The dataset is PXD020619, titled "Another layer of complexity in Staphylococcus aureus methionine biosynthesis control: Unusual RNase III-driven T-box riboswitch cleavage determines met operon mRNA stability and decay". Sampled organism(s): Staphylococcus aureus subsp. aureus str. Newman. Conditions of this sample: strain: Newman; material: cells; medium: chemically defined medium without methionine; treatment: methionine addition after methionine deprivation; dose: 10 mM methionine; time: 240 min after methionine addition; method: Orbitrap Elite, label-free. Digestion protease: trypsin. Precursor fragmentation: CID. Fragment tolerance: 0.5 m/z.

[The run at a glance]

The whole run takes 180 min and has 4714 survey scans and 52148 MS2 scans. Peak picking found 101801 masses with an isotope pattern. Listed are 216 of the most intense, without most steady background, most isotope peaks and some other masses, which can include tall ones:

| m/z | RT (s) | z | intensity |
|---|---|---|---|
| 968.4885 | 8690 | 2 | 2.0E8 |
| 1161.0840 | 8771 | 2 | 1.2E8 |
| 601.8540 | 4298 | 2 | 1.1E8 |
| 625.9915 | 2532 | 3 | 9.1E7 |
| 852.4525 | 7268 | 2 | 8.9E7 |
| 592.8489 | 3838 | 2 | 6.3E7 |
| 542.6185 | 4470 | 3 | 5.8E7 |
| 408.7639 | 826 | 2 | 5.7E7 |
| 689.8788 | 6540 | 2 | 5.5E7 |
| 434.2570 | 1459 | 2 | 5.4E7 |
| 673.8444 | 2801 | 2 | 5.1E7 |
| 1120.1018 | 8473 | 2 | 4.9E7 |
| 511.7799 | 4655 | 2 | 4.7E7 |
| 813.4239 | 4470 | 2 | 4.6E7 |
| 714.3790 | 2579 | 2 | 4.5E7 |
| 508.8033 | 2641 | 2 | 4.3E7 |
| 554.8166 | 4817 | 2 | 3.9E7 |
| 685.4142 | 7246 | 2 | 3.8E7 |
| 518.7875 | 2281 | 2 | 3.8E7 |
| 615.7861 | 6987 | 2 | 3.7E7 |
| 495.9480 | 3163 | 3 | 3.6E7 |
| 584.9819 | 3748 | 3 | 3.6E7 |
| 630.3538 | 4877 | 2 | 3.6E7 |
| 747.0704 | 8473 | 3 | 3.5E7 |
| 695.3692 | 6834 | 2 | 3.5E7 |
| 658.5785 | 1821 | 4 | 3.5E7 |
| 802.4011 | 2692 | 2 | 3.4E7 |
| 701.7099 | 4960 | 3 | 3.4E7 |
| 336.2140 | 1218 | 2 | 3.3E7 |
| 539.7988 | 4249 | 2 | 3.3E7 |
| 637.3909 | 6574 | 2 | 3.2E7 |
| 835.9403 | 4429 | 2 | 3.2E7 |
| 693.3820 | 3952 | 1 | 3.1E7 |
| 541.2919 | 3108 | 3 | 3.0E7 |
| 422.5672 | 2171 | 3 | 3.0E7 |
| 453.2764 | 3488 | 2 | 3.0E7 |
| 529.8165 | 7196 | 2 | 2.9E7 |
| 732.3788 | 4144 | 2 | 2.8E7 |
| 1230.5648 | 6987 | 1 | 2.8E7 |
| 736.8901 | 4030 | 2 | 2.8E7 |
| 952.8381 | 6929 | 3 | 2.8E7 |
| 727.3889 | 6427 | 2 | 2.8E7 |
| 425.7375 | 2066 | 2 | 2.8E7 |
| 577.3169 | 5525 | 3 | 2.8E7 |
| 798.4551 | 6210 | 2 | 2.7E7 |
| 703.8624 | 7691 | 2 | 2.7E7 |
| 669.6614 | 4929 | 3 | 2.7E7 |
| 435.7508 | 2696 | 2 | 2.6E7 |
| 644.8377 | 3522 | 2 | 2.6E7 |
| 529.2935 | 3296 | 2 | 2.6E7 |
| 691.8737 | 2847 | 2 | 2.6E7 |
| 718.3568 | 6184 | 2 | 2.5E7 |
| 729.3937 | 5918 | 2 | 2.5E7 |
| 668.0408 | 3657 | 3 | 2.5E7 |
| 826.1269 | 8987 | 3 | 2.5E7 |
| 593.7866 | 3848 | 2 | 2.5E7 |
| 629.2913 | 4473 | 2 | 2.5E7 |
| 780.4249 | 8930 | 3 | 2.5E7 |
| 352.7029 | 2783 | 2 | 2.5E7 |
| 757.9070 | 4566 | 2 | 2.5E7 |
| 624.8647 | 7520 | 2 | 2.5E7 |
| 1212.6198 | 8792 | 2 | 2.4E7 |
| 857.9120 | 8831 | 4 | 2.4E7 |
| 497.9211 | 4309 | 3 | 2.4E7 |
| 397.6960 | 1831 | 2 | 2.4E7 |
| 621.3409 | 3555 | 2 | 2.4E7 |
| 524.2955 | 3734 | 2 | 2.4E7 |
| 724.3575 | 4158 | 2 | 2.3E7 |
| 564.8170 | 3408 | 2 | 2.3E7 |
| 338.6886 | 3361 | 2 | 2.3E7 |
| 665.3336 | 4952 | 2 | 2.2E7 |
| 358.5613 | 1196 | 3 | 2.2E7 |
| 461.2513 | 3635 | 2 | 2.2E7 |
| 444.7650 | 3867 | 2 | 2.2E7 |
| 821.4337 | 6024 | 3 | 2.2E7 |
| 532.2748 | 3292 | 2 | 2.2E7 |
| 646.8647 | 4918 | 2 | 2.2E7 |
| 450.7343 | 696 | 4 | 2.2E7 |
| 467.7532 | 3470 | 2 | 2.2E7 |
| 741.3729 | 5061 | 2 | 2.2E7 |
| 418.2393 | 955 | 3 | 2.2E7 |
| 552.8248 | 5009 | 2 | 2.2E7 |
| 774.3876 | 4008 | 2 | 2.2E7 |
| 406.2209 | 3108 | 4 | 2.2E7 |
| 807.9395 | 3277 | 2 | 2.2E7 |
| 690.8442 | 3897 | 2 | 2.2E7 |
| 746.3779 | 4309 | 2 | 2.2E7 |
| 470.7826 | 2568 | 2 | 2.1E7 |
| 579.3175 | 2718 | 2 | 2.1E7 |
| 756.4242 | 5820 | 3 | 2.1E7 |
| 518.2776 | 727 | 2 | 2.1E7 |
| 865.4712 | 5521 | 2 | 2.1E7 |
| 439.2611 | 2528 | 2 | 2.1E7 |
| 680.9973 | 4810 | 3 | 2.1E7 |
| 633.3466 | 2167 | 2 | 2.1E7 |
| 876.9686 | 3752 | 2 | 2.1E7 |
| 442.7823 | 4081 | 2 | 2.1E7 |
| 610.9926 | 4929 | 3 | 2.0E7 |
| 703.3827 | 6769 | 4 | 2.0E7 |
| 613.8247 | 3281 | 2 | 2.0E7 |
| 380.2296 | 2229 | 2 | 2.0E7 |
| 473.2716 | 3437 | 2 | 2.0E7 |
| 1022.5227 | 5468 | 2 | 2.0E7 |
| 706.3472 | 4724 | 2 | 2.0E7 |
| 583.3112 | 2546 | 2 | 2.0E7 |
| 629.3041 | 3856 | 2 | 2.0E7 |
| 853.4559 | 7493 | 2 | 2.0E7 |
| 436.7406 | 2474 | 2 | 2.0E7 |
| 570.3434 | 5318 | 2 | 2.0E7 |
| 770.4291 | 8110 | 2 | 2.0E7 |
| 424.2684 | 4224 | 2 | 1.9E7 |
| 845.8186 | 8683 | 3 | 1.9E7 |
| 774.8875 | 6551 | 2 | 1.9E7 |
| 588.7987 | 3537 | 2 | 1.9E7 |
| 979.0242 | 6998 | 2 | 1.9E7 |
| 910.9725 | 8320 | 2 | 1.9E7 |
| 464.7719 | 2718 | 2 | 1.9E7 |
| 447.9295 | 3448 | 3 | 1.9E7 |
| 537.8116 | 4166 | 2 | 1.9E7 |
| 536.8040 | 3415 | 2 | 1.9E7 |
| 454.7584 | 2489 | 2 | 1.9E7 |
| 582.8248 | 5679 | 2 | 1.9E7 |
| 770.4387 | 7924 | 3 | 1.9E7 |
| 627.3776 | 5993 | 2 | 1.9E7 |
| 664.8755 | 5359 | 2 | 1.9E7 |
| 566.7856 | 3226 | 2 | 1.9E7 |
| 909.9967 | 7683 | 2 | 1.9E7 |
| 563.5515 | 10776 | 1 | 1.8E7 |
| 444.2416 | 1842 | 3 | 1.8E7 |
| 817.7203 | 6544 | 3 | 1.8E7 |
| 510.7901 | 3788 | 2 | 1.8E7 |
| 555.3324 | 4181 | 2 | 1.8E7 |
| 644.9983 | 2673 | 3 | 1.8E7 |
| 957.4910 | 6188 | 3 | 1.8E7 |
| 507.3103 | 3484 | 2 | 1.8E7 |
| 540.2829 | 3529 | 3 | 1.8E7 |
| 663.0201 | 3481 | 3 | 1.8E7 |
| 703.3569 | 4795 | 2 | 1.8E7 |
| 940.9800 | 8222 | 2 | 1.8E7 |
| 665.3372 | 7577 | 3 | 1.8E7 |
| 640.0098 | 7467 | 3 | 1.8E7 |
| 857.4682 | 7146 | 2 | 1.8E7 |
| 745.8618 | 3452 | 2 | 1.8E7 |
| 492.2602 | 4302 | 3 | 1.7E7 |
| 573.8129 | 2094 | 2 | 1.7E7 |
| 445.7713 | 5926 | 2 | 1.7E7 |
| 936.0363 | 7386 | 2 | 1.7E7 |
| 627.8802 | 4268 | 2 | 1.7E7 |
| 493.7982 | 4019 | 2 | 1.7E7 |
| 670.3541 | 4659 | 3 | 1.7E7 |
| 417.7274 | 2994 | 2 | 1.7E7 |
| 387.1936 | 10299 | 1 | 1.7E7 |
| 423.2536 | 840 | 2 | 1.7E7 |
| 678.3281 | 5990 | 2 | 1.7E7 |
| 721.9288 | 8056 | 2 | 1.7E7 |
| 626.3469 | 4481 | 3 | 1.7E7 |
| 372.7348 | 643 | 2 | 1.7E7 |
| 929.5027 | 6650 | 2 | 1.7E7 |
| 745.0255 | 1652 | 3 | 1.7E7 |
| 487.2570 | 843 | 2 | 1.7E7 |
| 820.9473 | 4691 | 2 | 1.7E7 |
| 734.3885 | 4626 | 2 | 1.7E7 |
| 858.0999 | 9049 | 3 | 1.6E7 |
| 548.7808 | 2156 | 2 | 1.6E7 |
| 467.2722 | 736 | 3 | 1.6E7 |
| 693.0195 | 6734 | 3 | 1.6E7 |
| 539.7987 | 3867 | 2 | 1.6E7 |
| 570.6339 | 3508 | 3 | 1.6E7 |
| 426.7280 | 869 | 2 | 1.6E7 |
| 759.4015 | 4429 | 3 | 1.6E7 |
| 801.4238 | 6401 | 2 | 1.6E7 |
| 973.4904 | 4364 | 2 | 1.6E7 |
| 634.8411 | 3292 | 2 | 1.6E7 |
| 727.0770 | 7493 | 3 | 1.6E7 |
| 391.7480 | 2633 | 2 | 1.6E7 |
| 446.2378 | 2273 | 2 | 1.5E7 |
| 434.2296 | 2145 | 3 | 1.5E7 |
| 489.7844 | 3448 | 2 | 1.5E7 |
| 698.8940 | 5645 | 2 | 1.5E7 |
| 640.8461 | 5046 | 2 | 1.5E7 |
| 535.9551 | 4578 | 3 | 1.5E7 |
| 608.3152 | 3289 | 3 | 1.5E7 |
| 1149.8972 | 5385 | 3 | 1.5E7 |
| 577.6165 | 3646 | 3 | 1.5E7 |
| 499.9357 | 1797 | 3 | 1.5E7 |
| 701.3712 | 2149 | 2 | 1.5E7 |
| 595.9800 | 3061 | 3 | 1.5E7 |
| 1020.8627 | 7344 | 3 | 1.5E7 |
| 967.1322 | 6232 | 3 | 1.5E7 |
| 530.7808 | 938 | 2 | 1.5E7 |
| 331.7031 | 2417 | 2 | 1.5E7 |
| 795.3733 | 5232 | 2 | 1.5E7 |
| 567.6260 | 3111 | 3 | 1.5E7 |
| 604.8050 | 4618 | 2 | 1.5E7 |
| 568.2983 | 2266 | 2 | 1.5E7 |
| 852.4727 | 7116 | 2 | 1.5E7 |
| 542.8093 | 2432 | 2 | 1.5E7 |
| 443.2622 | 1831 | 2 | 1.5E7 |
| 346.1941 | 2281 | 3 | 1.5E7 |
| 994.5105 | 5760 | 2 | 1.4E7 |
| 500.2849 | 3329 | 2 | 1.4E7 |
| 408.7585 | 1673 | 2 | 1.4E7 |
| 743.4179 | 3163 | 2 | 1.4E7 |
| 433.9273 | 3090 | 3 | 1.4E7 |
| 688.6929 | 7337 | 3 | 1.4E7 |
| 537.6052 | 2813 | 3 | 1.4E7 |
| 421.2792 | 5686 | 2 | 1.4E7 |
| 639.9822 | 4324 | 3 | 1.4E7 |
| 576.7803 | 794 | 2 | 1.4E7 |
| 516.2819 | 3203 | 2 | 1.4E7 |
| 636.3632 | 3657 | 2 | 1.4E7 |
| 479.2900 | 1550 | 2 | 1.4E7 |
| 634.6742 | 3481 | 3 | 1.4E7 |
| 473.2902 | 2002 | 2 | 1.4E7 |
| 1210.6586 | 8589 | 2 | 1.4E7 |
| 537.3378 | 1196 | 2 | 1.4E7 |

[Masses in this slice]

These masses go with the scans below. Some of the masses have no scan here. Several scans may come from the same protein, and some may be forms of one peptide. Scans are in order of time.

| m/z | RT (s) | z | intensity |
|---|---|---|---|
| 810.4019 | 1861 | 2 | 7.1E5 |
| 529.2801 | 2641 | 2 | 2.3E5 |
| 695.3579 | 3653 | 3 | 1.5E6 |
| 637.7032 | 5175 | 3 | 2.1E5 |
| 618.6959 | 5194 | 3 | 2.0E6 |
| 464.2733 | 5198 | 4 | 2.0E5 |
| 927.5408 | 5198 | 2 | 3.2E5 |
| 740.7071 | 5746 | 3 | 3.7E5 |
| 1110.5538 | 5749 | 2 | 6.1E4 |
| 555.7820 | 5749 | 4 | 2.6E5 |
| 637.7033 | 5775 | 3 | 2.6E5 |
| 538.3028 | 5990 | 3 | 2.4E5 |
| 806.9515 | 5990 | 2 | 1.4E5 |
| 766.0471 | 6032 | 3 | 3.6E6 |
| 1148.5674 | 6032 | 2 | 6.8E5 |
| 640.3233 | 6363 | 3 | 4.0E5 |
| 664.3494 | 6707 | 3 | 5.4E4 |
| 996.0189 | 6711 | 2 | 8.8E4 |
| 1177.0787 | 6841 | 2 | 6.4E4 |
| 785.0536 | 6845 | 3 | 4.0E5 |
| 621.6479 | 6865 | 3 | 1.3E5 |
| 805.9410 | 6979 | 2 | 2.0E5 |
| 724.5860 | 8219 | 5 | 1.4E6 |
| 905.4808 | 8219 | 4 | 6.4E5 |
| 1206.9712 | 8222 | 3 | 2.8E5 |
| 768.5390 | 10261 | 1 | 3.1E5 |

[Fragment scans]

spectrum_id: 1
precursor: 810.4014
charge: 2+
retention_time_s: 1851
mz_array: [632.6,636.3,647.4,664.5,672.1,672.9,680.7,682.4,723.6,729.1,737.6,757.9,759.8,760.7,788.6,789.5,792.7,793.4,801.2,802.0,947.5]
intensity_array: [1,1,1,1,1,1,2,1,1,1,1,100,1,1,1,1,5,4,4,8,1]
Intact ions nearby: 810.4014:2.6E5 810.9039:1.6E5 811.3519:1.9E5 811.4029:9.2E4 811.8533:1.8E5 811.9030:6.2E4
Identified fragments: no ion series assigned
Top hit: no peptide assigned

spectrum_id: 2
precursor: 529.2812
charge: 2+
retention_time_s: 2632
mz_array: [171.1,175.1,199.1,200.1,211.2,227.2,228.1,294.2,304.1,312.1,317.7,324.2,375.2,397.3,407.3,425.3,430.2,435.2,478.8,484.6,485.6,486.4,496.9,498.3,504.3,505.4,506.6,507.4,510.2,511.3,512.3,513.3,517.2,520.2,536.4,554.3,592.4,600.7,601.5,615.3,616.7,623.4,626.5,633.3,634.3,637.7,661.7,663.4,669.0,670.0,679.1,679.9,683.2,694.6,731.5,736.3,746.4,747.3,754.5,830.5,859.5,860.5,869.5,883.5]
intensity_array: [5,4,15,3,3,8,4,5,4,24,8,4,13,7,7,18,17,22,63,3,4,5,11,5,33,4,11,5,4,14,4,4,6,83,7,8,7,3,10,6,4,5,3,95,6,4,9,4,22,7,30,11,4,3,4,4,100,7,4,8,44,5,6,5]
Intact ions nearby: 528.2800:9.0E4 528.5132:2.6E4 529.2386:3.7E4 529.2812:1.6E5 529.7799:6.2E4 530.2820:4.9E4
Identified fragments: y1 +R (175.1), y2 +E (304.1), y3 +A (375.2), y4 +E (504.3), y5 +E (633.3), y6 +L (746.4), y7 +I (859.5), y7++ (430.2), y8++ +P (478.8), b2 +TP (199.1), b3 +I (312.1), b4 +L (425.3), b5 +E (554.3), b7 +EA (754.5), b8 +E (883.5), y5-H2O (615.3), b3-H2O (294.2), b4-H2O (407.3), b5-H2O (536.4), a2 (171.1), a4 (397.3), p-H2O++ (520.2), y4 isotope (505.4), y5 isotope (634.3), y6 isotope (747.3), y7 isotope (860.5)
Top hit: TPILEEAER (confidence 99%)
From: Shikimate dehydrogenase (NADP(+)) (aroE, A6QHD8)

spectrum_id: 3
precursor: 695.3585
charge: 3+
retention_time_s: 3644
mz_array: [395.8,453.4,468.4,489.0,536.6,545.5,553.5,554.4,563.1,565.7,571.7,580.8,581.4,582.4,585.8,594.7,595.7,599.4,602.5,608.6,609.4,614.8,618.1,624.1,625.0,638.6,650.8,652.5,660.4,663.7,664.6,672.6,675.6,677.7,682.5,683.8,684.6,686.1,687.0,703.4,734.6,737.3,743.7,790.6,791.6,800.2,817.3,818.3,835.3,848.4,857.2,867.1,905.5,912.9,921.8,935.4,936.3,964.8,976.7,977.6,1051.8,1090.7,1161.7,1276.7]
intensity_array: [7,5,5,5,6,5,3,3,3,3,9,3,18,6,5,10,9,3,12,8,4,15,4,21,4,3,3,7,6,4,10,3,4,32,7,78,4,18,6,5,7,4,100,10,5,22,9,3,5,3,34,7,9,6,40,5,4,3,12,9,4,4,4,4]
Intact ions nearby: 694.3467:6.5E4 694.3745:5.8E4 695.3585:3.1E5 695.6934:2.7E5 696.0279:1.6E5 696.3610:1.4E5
Identified fragments: y5 (602.5), y6 +T (703.4), y7 +S (790.6), y8 +D (905.5), y9 +A (976.7), y9++ (489.0), y12++ +HTI (664.6), y14++ +TG (743.7), y15++ +I (800.2), y16++ +N (857.2), y17++ +E (921.8), y17+++ (614.8), b5 (599.4), b4-H2O (468.4), b10-H2O (1090.7), b11-H2O (1161.7), b5-H2O or b11-H2O++ (581.4), y7 isotope (791.6), y9 isotope (977.6)
Top hit: ELENITGHTIADSTGEIKR (confidence 99%)
From: Uncharacterized protein (NWMN_0647, A0A0H3K6N5)

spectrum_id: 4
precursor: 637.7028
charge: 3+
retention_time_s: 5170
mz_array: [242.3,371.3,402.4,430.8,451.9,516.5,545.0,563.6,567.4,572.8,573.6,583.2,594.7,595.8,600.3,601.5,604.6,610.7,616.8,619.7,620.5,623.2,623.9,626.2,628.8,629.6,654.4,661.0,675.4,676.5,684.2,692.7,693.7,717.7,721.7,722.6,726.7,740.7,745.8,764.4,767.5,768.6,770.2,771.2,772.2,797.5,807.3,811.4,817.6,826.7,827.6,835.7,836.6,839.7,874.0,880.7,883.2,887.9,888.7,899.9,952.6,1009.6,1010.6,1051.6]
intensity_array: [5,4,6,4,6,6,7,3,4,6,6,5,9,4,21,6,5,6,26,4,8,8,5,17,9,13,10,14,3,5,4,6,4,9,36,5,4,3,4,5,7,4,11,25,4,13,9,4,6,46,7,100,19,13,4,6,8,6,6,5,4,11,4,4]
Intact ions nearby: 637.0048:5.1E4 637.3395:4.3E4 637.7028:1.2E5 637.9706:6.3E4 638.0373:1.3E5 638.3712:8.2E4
Identified fragments: no ion series assigned
Top hit: not identified

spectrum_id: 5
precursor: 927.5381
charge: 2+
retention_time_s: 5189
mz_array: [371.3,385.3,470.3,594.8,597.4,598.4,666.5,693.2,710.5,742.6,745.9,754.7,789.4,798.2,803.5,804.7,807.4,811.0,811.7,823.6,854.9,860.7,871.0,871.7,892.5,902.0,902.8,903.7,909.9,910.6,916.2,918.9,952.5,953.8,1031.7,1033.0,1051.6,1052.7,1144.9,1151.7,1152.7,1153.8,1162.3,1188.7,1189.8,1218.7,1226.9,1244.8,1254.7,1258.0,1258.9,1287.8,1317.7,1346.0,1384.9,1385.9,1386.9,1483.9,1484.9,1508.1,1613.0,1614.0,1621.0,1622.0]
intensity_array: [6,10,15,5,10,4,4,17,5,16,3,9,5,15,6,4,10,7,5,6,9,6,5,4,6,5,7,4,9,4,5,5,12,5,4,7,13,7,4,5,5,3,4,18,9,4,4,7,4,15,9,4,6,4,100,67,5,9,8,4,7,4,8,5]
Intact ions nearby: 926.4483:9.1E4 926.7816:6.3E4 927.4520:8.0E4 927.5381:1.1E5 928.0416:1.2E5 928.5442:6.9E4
Identified fragments: y5 (597.4), y6 +I (710.5), y7 +L (823.6), y8 +E (952.5), y9 +V (1051.6), y10 +H (1188.7), y11 +V (1287.8), y12 +P (1384.9), y12++ (693.2), y13 +V (1483.9), y13++ (742.6), y14 +E (1613.0), y14++ (807.4), y15++ +K (871.0), b3 +LKE (371.3), b4 +V (470.3), b6 +PV (666.5), b7 +H (803.5), b9 +VE (1031.7), b10 +L (1144.9), b11 +I (1258.0), b13++ +SY (754.7), b14 +I (1621.0), b15++ +S (854.9), y14-H2O++ (798.2), y5 isotope (598.4), y9 isotope (1052.7), y10 isotope (1189.8), b11 isotope (1258.9), y12 isotope (1385.9), y13 isotope (1484.9), y14 isotope (1614.0), b14 isotope (1622.0)
Top hit: LKEVPVHVELISYISK (confidence 99%)
From: Uncharacterized protein (NWMN_0647, A0A0H3K6N5)

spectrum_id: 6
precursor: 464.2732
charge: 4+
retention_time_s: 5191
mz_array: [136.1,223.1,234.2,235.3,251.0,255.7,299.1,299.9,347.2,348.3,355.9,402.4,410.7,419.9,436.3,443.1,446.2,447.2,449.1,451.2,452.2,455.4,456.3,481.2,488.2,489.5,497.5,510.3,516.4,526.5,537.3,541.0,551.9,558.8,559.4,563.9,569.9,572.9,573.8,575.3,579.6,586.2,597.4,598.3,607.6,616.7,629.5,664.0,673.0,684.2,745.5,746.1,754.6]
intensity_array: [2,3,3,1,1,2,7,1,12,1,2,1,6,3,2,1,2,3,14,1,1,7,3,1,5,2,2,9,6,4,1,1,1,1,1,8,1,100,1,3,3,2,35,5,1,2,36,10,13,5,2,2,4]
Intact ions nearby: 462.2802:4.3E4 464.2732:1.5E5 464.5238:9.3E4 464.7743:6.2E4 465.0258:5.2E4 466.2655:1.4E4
Identified fragments: y2 +SK (234.2), y3 +I (347.2), y4 +Y (510.3), y4++ (255.7), y5 +S (597.4), y6++ +I (355.9), y9++ +VEL (526.5), b9++ (516.4), b10++ +L (572.9), b11++ +I (629.5), b12++ +S (673.0), b12+++ (449.1), b13++ +Y (754.6), b12-H2O++ (664.0), y5 isotope (598.3)
Top hit: LKEVPVHVELISYISK (confidence 99%)
From: Uncharacterized protein (NWMN_0647, A0A0H3K6N5)

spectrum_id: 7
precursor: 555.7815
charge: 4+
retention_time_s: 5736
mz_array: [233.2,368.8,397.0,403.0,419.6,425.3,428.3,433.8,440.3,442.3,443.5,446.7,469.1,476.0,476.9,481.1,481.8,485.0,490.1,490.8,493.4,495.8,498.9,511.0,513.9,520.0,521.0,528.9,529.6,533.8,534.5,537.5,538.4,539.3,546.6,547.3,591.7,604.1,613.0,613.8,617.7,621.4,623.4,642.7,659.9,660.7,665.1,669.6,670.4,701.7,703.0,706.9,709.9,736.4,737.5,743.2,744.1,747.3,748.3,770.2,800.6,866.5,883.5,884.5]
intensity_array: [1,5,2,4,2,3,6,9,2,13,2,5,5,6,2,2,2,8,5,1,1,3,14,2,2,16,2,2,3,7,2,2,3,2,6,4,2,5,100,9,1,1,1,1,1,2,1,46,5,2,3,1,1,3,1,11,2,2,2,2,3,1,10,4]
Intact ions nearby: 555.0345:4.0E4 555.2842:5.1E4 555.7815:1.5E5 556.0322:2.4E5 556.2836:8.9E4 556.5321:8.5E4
Identified fragments: y9++ (520.0), y11++ +DA (613.0), y12++ +I (669.6), y13++ +F (743.2), y14++ +D (800.6), b6 (736.4), b6++ (368.8), b7 +F (883.5), b7++ (442.3), b8++ +I (498.9), b10++ +DA (591.7), b6 isotope (737.5), b7 isotope (884.5)
Top hit: LNHQQDFIDATFTALKSDR (confidence 99%)
From: Uncharacterized protein (NWMN_0647, A0A0H3K6N5)

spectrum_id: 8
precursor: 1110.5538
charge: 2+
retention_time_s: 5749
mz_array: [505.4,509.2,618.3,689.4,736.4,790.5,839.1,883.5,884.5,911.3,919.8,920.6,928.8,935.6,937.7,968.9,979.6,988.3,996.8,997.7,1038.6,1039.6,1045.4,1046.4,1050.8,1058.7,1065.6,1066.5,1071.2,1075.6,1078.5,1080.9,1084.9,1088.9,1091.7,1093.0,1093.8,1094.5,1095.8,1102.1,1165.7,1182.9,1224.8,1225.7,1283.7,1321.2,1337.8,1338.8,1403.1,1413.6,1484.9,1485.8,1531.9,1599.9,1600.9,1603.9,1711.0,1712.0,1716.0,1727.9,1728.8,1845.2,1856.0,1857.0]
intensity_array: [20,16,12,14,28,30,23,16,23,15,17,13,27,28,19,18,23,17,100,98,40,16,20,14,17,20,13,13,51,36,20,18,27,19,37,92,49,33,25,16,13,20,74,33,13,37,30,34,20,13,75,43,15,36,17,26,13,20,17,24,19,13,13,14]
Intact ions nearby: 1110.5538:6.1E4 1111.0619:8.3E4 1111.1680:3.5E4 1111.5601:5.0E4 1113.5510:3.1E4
Identified fragments: y4 (505.4), y6 +AL (689.4), y7 +T (790.5), y8 +F (937.7), y9 +T (1038.6), y11 +DA (1224.8), y12 +I (1337.8), y13 +F (1484.9), y14 +D (1599.9), y15 +Q (1727.9), y16 +Q (1856.0), y16++ (928.8), b6 (736.4), b7 +F (883.5), b11 (1283.7), b13 +FT (1531.9), b15 +AL (1716.0), y17-H2O++ (988.3), b8-NH3 (979.6), b10-NH3 (1165.7), y9 isotope (1039.6), y11 isotope (1225.7), y13 isotope (1485.8), y14 isotope (1600.9), y15 isotope (1728.8), y16 isotope (1857.0)
Top hit: LNHQQDFIDATFTALKSDR (confidence 99%)
From: Uncharacterized protein (NWMN_0647, A0A0H3K6N5)

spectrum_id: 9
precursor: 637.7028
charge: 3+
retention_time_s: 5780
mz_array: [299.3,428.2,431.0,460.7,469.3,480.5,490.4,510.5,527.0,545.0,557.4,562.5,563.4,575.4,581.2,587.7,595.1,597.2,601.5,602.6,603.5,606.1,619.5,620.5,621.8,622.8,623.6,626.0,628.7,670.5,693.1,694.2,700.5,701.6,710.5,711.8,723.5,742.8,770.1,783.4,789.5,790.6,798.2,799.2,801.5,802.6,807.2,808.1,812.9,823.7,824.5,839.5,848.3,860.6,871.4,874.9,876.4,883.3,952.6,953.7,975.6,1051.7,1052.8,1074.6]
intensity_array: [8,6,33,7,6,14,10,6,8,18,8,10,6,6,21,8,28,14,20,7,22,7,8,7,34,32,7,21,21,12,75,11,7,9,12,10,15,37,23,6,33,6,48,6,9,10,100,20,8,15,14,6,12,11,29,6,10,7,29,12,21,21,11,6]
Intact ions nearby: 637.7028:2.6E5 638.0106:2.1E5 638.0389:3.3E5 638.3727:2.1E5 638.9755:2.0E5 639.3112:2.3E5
Compared with scan 6, the neutral mass is about 57.02 Da heavier. Shared peaks include scan 6's y5. Shifted by that mass, divided by the ion's charge: that scan's b9++ to 545.0, b10++ to 601.5, b12++ to 701.6.
Identified fragments: y5 (597.2), y6 +I (710.5), y7 +L (823.7), y8 +E (952.6), y9 +V (1051.7), y10++ +H (595.1), y12++ +PV (693.1), y13++ +V (742.8), y14++ +E (807.2), y15++ +K (871.4), y15+++ (581.2), b2 +[Carbamidomethyl]-LK (299.3), b3 +E (428.2), b6 +VPV (723.5), b7 +H (860.6), b7++ (431.0), b8++ +V (480.5), b9++ +E (545.0), b10++ +L (601.5), b12++ +IS (701.6), b14++ +YI (839.5), b15++ +S (883.3), y14-H2O++ (798.2), y8 isotope (953.7), y9 isotope (1052.8)
Top hit: [Carbamidomethyl]-LKEVPVHVELISYISK (confidence 75%) or LK[Carbamidomethyl]EVPVHVELISYISK (confidence 10%) or other (confidence 15%)
Positional isomers that this scan does not fully resolve.
From: Uncharacterized protein (NWMN_0647, A0A0H3K6N5)

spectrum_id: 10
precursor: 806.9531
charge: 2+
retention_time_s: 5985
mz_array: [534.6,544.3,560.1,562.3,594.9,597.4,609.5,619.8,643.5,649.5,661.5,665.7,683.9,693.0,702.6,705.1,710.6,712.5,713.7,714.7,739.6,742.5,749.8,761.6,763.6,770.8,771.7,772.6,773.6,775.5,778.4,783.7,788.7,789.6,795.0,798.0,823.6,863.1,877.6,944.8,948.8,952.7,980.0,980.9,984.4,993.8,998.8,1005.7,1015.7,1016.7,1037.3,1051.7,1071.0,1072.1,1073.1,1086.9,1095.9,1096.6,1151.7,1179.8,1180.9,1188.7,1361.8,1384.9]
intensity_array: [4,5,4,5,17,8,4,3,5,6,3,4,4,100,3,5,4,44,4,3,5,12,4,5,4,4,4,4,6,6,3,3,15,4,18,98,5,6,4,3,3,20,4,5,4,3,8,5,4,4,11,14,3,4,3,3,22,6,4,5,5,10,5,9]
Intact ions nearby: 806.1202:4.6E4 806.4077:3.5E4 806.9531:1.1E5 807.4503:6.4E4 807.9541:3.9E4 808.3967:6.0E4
Against scan 5, the neutral mass is about 241.17 Da lighter. The peaks in common include scan 5's y6, y7, y8, y9, y10, y12, y12++ and y13++. Moved by the same mass: that scan's b11 to 1016.7 (b9 here).
Identified fragments: y5 (597.4), y6 +I (710.6), y7 +L (823.6), y8 +E (952.7), y9 +V (1051.7), y10 +H (1188.7), y10++ (594.9), y12 +PV (1384.9), y12++ (693.0), y13++ +V (742.5), b6 (661.5), b9 +ELI (1016.7), b6-H2O (643.5), b9-H2O (998.8), b12-H2O (1361.8), p-H2O++ (798.0)
Top hit: EVPVHVELISYISK (confidence 99%)
From: Uncharacterized protein (NWMN_0647, A0A0H3K6N5)

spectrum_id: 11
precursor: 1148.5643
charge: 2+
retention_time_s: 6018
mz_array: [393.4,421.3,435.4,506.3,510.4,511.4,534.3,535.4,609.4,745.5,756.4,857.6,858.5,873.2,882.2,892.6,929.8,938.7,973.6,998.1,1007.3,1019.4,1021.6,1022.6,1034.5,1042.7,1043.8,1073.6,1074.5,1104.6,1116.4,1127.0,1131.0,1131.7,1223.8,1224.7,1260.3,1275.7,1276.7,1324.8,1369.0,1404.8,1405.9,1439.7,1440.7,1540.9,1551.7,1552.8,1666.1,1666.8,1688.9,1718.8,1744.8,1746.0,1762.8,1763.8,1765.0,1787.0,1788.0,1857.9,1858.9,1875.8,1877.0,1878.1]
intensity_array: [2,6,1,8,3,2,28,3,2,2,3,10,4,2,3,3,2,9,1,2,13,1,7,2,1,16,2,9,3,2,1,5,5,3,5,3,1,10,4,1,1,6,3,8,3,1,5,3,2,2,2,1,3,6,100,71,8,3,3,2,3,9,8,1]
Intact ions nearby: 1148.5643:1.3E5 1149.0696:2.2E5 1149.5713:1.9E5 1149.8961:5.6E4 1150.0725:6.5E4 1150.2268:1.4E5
Identified fragments: y4 (510.4), y5 +V (609.4), y6 +F (756.4), y7 +T (857.6), y9 +TD (1073.6), y11 +SD (1275.7), y12 +E (1404.8), y13 +F (1551.7), y15 +PN (1762.8), y15++ (882.2), y16 +L (1875.8), y16++ (938.7), y17++ +H (1007.3), y18++ +A (1042.7), b5 (534.3), b7 +PN (745.5), b8 +F (892.6), b9 +E (1021.6), b11 +SD (1223.8), b12 +T (1324.8), b13 +D (1439.7), b14 +T (1540.9), b16 +FV (1787.0), y15-H2O (1744.8), a4 (393.4), a5 (506.3), b5 isotope (535.4), y7 isotope (858.5), b9 isotope (1022.6), y9 isotope (1074.5), b11 isotope (1224.7), y11 isotope (1276.7), y12 isotope (1405.9), b13 isotope (1440.7), y13 isotope (1552.8), y15 isotope (1763.8), b16 isotope (1788.0), y16 isotope (1877.0)
Top hit: VIAHLPNFESDTDTFVATYR (confidence 99%)
From: Uncharacterized protein (NWMN_0647, A0A0H3K6N5)

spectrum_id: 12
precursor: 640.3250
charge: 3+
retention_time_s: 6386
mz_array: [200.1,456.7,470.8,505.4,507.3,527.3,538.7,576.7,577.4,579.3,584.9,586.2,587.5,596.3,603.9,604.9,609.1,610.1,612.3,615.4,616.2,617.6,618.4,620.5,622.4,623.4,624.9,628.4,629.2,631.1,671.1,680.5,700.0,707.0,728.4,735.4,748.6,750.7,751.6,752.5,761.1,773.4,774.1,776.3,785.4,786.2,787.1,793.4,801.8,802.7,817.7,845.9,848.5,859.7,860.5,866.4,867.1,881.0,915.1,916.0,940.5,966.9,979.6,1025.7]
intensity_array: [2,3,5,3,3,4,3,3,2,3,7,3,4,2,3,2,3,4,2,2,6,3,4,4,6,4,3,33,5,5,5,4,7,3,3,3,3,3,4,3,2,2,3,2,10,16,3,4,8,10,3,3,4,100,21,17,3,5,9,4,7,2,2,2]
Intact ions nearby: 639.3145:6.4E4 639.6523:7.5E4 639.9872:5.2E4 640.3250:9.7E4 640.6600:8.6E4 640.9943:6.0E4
Identified fragments: y5 (579.3), y6 +T (680.5), y7 +A (751.6), y8 +D (866.4), y9 +I (979.6), b6 (793.4), b7 +F (940.5), b13-H2O++ (786.2)
Top hit: [Carbamidomethyl]-LNHQQDFIDATFTALK (confidence 25%) or LNH[Carbamidomethyl]QQDFIDATFTALK (confidence 10%) or other (confidence 65%)
Positional isomers that this scan does not fully resolve.
From: Uncharacterized protein (NWMN_0647, A0A0H3K6N5), if the peptide is right

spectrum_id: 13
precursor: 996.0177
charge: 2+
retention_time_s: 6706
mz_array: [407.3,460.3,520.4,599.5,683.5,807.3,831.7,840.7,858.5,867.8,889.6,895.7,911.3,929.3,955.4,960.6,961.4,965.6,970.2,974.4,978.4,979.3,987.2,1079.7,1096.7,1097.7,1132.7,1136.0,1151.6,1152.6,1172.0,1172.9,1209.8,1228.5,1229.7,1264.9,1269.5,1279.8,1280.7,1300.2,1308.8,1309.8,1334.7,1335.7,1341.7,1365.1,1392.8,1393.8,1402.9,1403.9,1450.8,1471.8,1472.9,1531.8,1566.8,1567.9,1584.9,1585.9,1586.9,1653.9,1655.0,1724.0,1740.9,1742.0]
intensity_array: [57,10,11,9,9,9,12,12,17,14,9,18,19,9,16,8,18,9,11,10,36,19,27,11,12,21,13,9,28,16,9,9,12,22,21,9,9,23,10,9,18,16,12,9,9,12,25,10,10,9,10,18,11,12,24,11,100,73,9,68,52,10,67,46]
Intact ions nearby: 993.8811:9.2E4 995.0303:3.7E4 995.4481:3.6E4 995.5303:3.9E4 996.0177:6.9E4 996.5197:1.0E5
Identified fragments: y3 +PYK (407.3), y4 +I (520.4), y5 +Y (683.5), y7 +IV (895.7), y9 +SD (1097.7), y11 +LM (1341.7), y14 +PNT (1653.9), y15 +S (1740.9), b12 (1308.8), b13 +Y (1471.8), b14 +I (1584.9), b14-H2O (1566.8), p-H2O++ (987.2), b12 isotope (1309.8), b13 isotope (1472.9), b14-H2O isotope (1567.9), b14 isotope (1585.9), y14 isotope (1655.0), y15 isotope (1742.0)
Top hit: HLSPNTLMSDIVYIPYK (confidence 99%)
From: Shikimate dehydrogenase (NADP(+)) (aroE, A6QHD8)

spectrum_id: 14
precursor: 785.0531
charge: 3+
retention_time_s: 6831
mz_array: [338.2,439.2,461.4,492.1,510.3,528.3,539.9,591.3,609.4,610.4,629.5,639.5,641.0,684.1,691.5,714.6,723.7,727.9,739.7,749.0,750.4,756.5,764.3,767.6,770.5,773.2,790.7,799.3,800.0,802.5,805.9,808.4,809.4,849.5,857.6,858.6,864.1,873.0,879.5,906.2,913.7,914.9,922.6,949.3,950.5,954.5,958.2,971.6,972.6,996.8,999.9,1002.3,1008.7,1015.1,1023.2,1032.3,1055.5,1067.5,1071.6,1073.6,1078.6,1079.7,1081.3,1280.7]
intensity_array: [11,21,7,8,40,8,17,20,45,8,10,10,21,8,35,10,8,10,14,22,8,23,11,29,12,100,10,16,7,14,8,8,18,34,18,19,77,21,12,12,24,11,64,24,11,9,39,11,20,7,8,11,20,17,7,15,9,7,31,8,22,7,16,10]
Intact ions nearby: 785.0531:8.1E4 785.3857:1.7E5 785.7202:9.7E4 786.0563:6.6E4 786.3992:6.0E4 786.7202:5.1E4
Identified fragments: y2 +YR (338.2), y3 +T (439.2), y4 +A (510.3), y5 +V (609.4), y6 +F (756.5), y7 +T (857.6), y8 +D (972.6), y9 +T (1073.6), b5 (591.3), b7 +PN (802.5), b9 +FE (1078.6), b9++ (539.9), b11 +SD (1280.7), b11++ (641.0), b12++ +T (691.5), b13++ +D (749.0), b14++ +T (799.3), b16++ +FV (922.6), b17++ +A (958.2), b18++ +T (1008.7), y4-H2O (492.1), y8-H2O (954.5), y9-H2O (1055.5), b15-H2O++ (864.1), b15++ or y15-H2O++ (873.0), y5 isotope (610.4), b9 isotope (1079.7)
Top hit: [Carbamidomethyl]-VIAHLPNFESDTDTFVATYR (confidence 40%) or VIAH[Carbamidomethyl]LPNFESDTDTFVATYR (confidence 25%) or other (confidence 35%)
Positional isomers that this scan does not fully resolve.
From: Uncharacterized protein (NWMN_0647, A0A0H3K6N5), if the peptide is right

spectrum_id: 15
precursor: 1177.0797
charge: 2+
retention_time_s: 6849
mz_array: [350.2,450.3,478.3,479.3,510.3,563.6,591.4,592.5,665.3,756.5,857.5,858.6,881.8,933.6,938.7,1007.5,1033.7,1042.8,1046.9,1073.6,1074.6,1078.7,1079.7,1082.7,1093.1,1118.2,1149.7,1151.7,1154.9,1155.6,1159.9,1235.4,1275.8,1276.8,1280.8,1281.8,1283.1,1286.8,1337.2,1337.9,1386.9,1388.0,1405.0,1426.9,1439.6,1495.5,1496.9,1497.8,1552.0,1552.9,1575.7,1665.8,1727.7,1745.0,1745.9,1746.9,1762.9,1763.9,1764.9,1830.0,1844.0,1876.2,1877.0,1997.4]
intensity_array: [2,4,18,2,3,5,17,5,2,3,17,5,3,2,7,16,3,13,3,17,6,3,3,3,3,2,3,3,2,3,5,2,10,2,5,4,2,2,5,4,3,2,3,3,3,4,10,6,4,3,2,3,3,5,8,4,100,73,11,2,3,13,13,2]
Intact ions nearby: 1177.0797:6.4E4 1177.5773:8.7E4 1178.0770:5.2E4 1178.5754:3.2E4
Against scan 11, the neutral mass is about 57.03 Da heavier. The peaks in common include that scan's y7, y9, y11, y13, y15, y16, y16++ and y18++. Moved by the same mass: that scan's b5 to 591.4, b9 to 1078.7, b11 to 1280.8, b13 to 1496.9, b16 to 1844.0.
Identified fragments: y4 (510.3), y6 +FV (756.5), y7 +T (857.5), y9 +TD (1073.6), y11 +SD (1275.8), y13 +FE (1552.0), y14 +N (1665.8), y15 +P (1762.9), y16 +L (1876.2), y16++ (938.7), y18++ +AH (1042.8), b4 (478.3), b5 +L (591.4), b9 (1078.7), b11 +SD (1280.8), b13 +TD (1496.9), b16 +TFV (1844.0), y12-H2O (1386.9), y15-NH3 (1745.9), a4 (450.3), a5 (563.6), b4 isotope (479.3), y7 isotope (858.6), y9 isotope (1074.6), y11 isotope (1276.8), b11 isotope (1281.8), y12-H2O isotope (1388.0), b13 isotope (1497.8), y13 isotope (1552.9), y15-NH3 isotope (1746.9), y15 isotope (1763.9), y16 isotope (1877.0)
Top hit: [Carbamidomethyl]-VIAHLPNFESDTDTFVATYR (confidence 70%) or other (confidence 30%)
From: Uncharacterized protein (NWMN_0647, A0A0H3K6N5), if the peptide is right

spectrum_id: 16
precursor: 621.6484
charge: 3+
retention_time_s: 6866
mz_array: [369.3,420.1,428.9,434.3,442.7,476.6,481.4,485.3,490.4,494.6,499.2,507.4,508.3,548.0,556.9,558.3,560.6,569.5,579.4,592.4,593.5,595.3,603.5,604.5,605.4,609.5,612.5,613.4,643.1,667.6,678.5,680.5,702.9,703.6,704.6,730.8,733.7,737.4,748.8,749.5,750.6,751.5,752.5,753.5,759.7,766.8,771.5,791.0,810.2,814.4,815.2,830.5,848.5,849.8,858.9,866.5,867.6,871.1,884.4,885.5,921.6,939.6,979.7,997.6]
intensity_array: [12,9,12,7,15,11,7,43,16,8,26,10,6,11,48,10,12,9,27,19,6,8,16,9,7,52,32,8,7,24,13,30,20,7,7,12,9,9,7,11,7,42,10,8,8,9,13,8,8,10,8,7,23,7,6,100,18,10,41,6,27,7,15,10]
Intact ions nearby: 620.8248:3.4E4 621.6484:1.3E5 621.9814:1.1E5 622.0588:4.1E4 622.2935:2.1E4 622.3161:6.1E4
Identified fragments: y5 (579.4), y6 +T (680.5), y7 +A (751.5), y8 +D (866.5), y9 +I (979.7), y13++ (749.5), b6 (737.4), b6++ (369.3), b7 +F (884.4), b8 +I (997.6), b8++ (499.2), b9++ +D (556.9), b10++ +A (592.4), b11++ +T (643.1), b13++ +FT (766.8), b15++ +AL (858.9), y9-H2O++ (481.4), y11-H2O++ (612.5), b9-H2O++ (548.0), y9++ or b8-H2O++ (490.4), y7 isotope (752.5), y8 isotope (867.6), b7 isotope (885.5)
Top hit: LN[Deamidated]HQQDFIDATFTALK (confidence 65%) or LNHQ[Deamidated]QDFIDATFTALK (confidence 15%) or LNHQQ[Deamidated]DFIDATFTALK (confidence 10%)
Positional isomers that this scan does not fully resolve.
From: Uncharacterized protein (NWMN_0647, A0A0H3K6N5)

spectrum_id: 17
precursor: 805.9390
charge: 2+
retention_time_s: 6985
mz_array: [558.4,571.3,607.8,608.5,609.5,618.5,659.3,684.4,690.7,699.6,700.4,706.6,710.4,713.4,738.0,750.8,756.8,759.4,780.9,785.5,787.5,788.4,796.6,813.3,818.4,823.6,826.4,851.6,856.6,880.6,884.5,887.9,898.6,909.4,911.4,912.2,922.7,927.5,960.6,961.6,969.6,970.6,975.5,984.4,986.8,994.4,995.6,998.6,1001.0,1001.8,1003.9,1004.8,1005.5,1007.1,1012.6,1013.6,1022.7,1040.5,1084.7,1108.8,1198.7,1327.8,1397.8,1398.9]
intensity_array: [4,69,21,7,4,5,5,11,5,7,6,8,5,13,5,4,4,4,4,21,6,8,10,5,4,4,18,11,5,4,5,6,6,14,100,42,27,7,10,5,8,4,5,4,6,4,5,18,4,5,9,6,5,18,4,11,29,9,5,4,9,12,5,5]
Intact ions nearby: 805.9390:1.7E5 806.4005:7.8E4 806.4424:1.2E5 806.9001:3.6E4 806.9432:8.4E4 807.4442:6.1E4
Identified fragments: y5 (571.3), y6 +L (684.4), y7 +T (785.5), y8 +I (898.6), y9 +D (1013.6), y11 +GQ (1198.7), y12 +E (1327.8), b6 (713.4), b7 +I (826.4), b8 +T (927.5), b9 +L (1040.5), y8-H2O (880.6), y9-H2O (995.6), b8-H2O (909.4), b9-H2O (1022.7), a9 (1012.6)
Top hit: [Carbamidomethyl]-ILEGQDITLPELGR (confidence 75%) or other (confidence 25%)
From: Uncharacterized protein (NWMN_0647, A0A0H3K6N5), if the peptide is right

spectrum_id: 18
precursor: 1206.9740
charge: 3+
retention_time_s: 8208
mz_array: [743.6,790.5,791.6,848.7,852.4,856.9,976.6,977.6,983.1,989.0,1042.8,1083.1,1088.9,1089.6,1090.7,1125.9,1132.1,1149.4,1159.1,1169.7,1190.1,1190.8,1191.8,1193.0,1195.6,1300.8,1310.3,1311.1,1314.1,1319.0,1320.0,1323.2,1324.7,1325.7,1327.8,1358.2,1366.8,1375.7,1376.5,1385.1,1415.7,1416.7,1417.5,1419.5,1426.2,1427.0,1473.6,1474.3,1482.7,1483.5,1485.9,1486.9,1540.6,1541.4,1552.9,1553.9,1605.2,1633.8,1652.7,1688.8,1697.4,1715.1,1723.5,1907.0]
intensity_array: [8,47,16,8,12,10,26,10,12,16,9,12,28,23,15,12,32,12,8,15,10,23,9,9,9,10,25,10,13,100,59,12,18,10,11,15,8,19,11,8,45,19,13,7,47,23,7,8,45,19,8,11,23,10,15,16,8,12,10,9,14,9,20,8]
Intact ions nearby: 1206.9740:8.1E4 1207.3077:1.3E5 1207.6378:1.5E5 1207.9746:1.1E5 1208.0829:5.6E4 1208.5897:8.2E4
Compared with scan 3, this peptide measures about 1534.85 Da heavier. The peaks in common include scan 3's y7, y9, y14++ and y16++.
Identified fragments: y7 (790.5), y9 +AD (976.6), y10 +I (1089.6), y11 +T (1190.8), y12 +H (1327.8), y13 +G (1385.1), y14 +T (1485.9), y14++ (743.6), y16++ +NI (856.9), y19++ +ELE (1042.8), y21++ +GR (1149.4), y24++ +PEL (1319.0), y26++ +TL (1426.2), y27++ +I (1482.7), y30+++ +GQD (1088.9), b17 (1907.0), b25++ (1358.2), b26++ +D (1415.7), y27-H2O++ (1473.6), b8-H2O (852.4), y7 isotope (791.6), y9 isotope (977.6), y10 isotope (1090.7), y11 isotope (1191.8)
Top hit: ILEGQDITLPELGRELENITGHTIADSTGEIKR (confidence 90%)
From: Uncharacterized protein (NWMN_0647, A0A0H3K6N5)

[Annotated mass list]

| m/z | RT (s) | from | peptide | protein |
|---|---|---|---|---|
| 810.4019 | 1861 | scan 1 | not assigned | - |
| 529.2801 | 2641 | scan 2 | TPILEEAER | aroE |
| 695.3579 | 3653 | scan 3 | ELENITGHTIADSTGEIKR | Uncharacterized protein (A0A0H3K6N5) |
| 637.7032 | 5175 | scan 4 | not assigned | - |
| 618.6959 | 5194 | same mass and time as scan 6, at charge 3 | LKEVPVHVELISYISK | Uncharacterized protein (A0A0H3K6N5) |
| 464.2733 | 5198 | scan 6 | LKEVPVHVELISYISK | Uncharacterized protein (A0A0H3K6N5) |
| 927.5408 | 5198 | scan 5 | LKEVPVHVELISYISK | Uncharacterized protein (A0A0H3K6N5) |
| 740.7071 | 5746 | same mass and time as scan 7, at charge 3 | LNHQQDFIDATFTALKSDR | Uncharacterized protein (A0A0H3K6N5) |
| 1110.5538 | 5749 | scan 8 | LNHQQDFIDATFTALKSDR | Uncharacterized protein (A0A0H3K6N5) |
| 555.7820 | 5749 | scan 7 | LNHQQDFIDATFTALKSDR | Uncharacterized protein (A0A0H3K6N5) |
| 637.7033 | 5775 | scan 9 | [Carbamidomethyl]-LKEVPVHVELISYISK (site uncertain) | Uncharacterized protein (A0A0H3K6N5) |
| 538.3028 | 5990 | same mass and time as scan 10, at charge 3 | EVPVHVELISYISK | Uncharacterized protein (A0A0H3K6N5) |
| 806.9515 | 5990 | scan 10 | EVPVHVELISYISK | Uncharacterized protein (A0A0H3K6N5) |
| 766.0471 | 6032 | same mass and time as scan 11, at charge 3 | VIAHLPNFESDTDTFVATYR | Uncharacterized protein (A0A0H3K6N5) |
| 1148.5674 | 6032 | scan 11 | VIAHLPNFESDTDTFVATYR | Uncharacterized protein (A0A0H3K6N5) |
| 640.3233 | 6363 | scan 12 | [Carbamidomethyl]-LNHQQDFIDATFTALK (only a guess) | Uncharacterized protein (A0A0H3K6N5), if the peptide is right |
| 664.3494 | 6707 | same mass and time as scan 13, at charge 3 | HLSPNTLMSDIVYIPYK | aroE |
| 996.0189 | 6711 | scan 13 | HLSPNTLMSDIVYIPYK | aroE |
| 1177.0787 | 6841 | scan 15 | [Carbamidomethyl]-VIAHLPNFESDTDTFVATYR (uncertain) | Uncharacterized protein (A0A0H3K6N5), if the peptide is right |
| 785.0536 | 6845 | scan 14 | [Carbamidomethyl]-VIAHLPNFESDTDTFVATYR (only a guess) | Uncharacterized protein (A0A0H3K6N5), if the peptide is right |
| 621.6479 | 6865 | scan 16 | LN[Deamidated]HQQDFIDATFTALK (site uncertain) | Uncharacterized protein (A0A0H3K6N5) |
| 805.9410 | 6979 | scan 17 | [Carbamidomethyl]-ILEGQDITLPELGR (uncertain) | Uncharacterized protein (A0A0H3K6N5), if the peptide is right |
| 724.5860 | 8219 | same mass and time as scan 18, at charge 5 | ILEGQDITLPELGRELENITGHTIADSTGEIKR | Uncharacterized protein (A0A0H3K6N5) |
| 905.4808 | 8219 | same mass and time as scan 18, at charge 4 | ILEGQDITLPELGRELENITGHTIADSTGEIKR | Uncharacterized protein (A0A0H3K6N5) |
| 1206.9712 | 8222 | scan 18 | ILEGQDITLPELGRELENITGHTIADSTGEIKR | Uncharacterized protein (A0A0H3K6N5) |
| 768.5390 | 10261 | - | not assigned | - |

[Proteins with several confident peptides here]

- Scans 2 and 13: 2 peptides of Shikimate dehydrogenase (NADP(+)) (aroE, A6QHD8). These scans cover residues 199-224 of its 268 residues.
- Scans 3, 5, 6, 7, 8, 9, 10, 11, 16 and 18: 7 peptides of Uncharacterized protein (NWMN_0647, A0A0H3K6N5). These scans cover residues 8-79 and 82-97 of its 99 residues. Scans 12, 14, 15 and 17 may belong here too.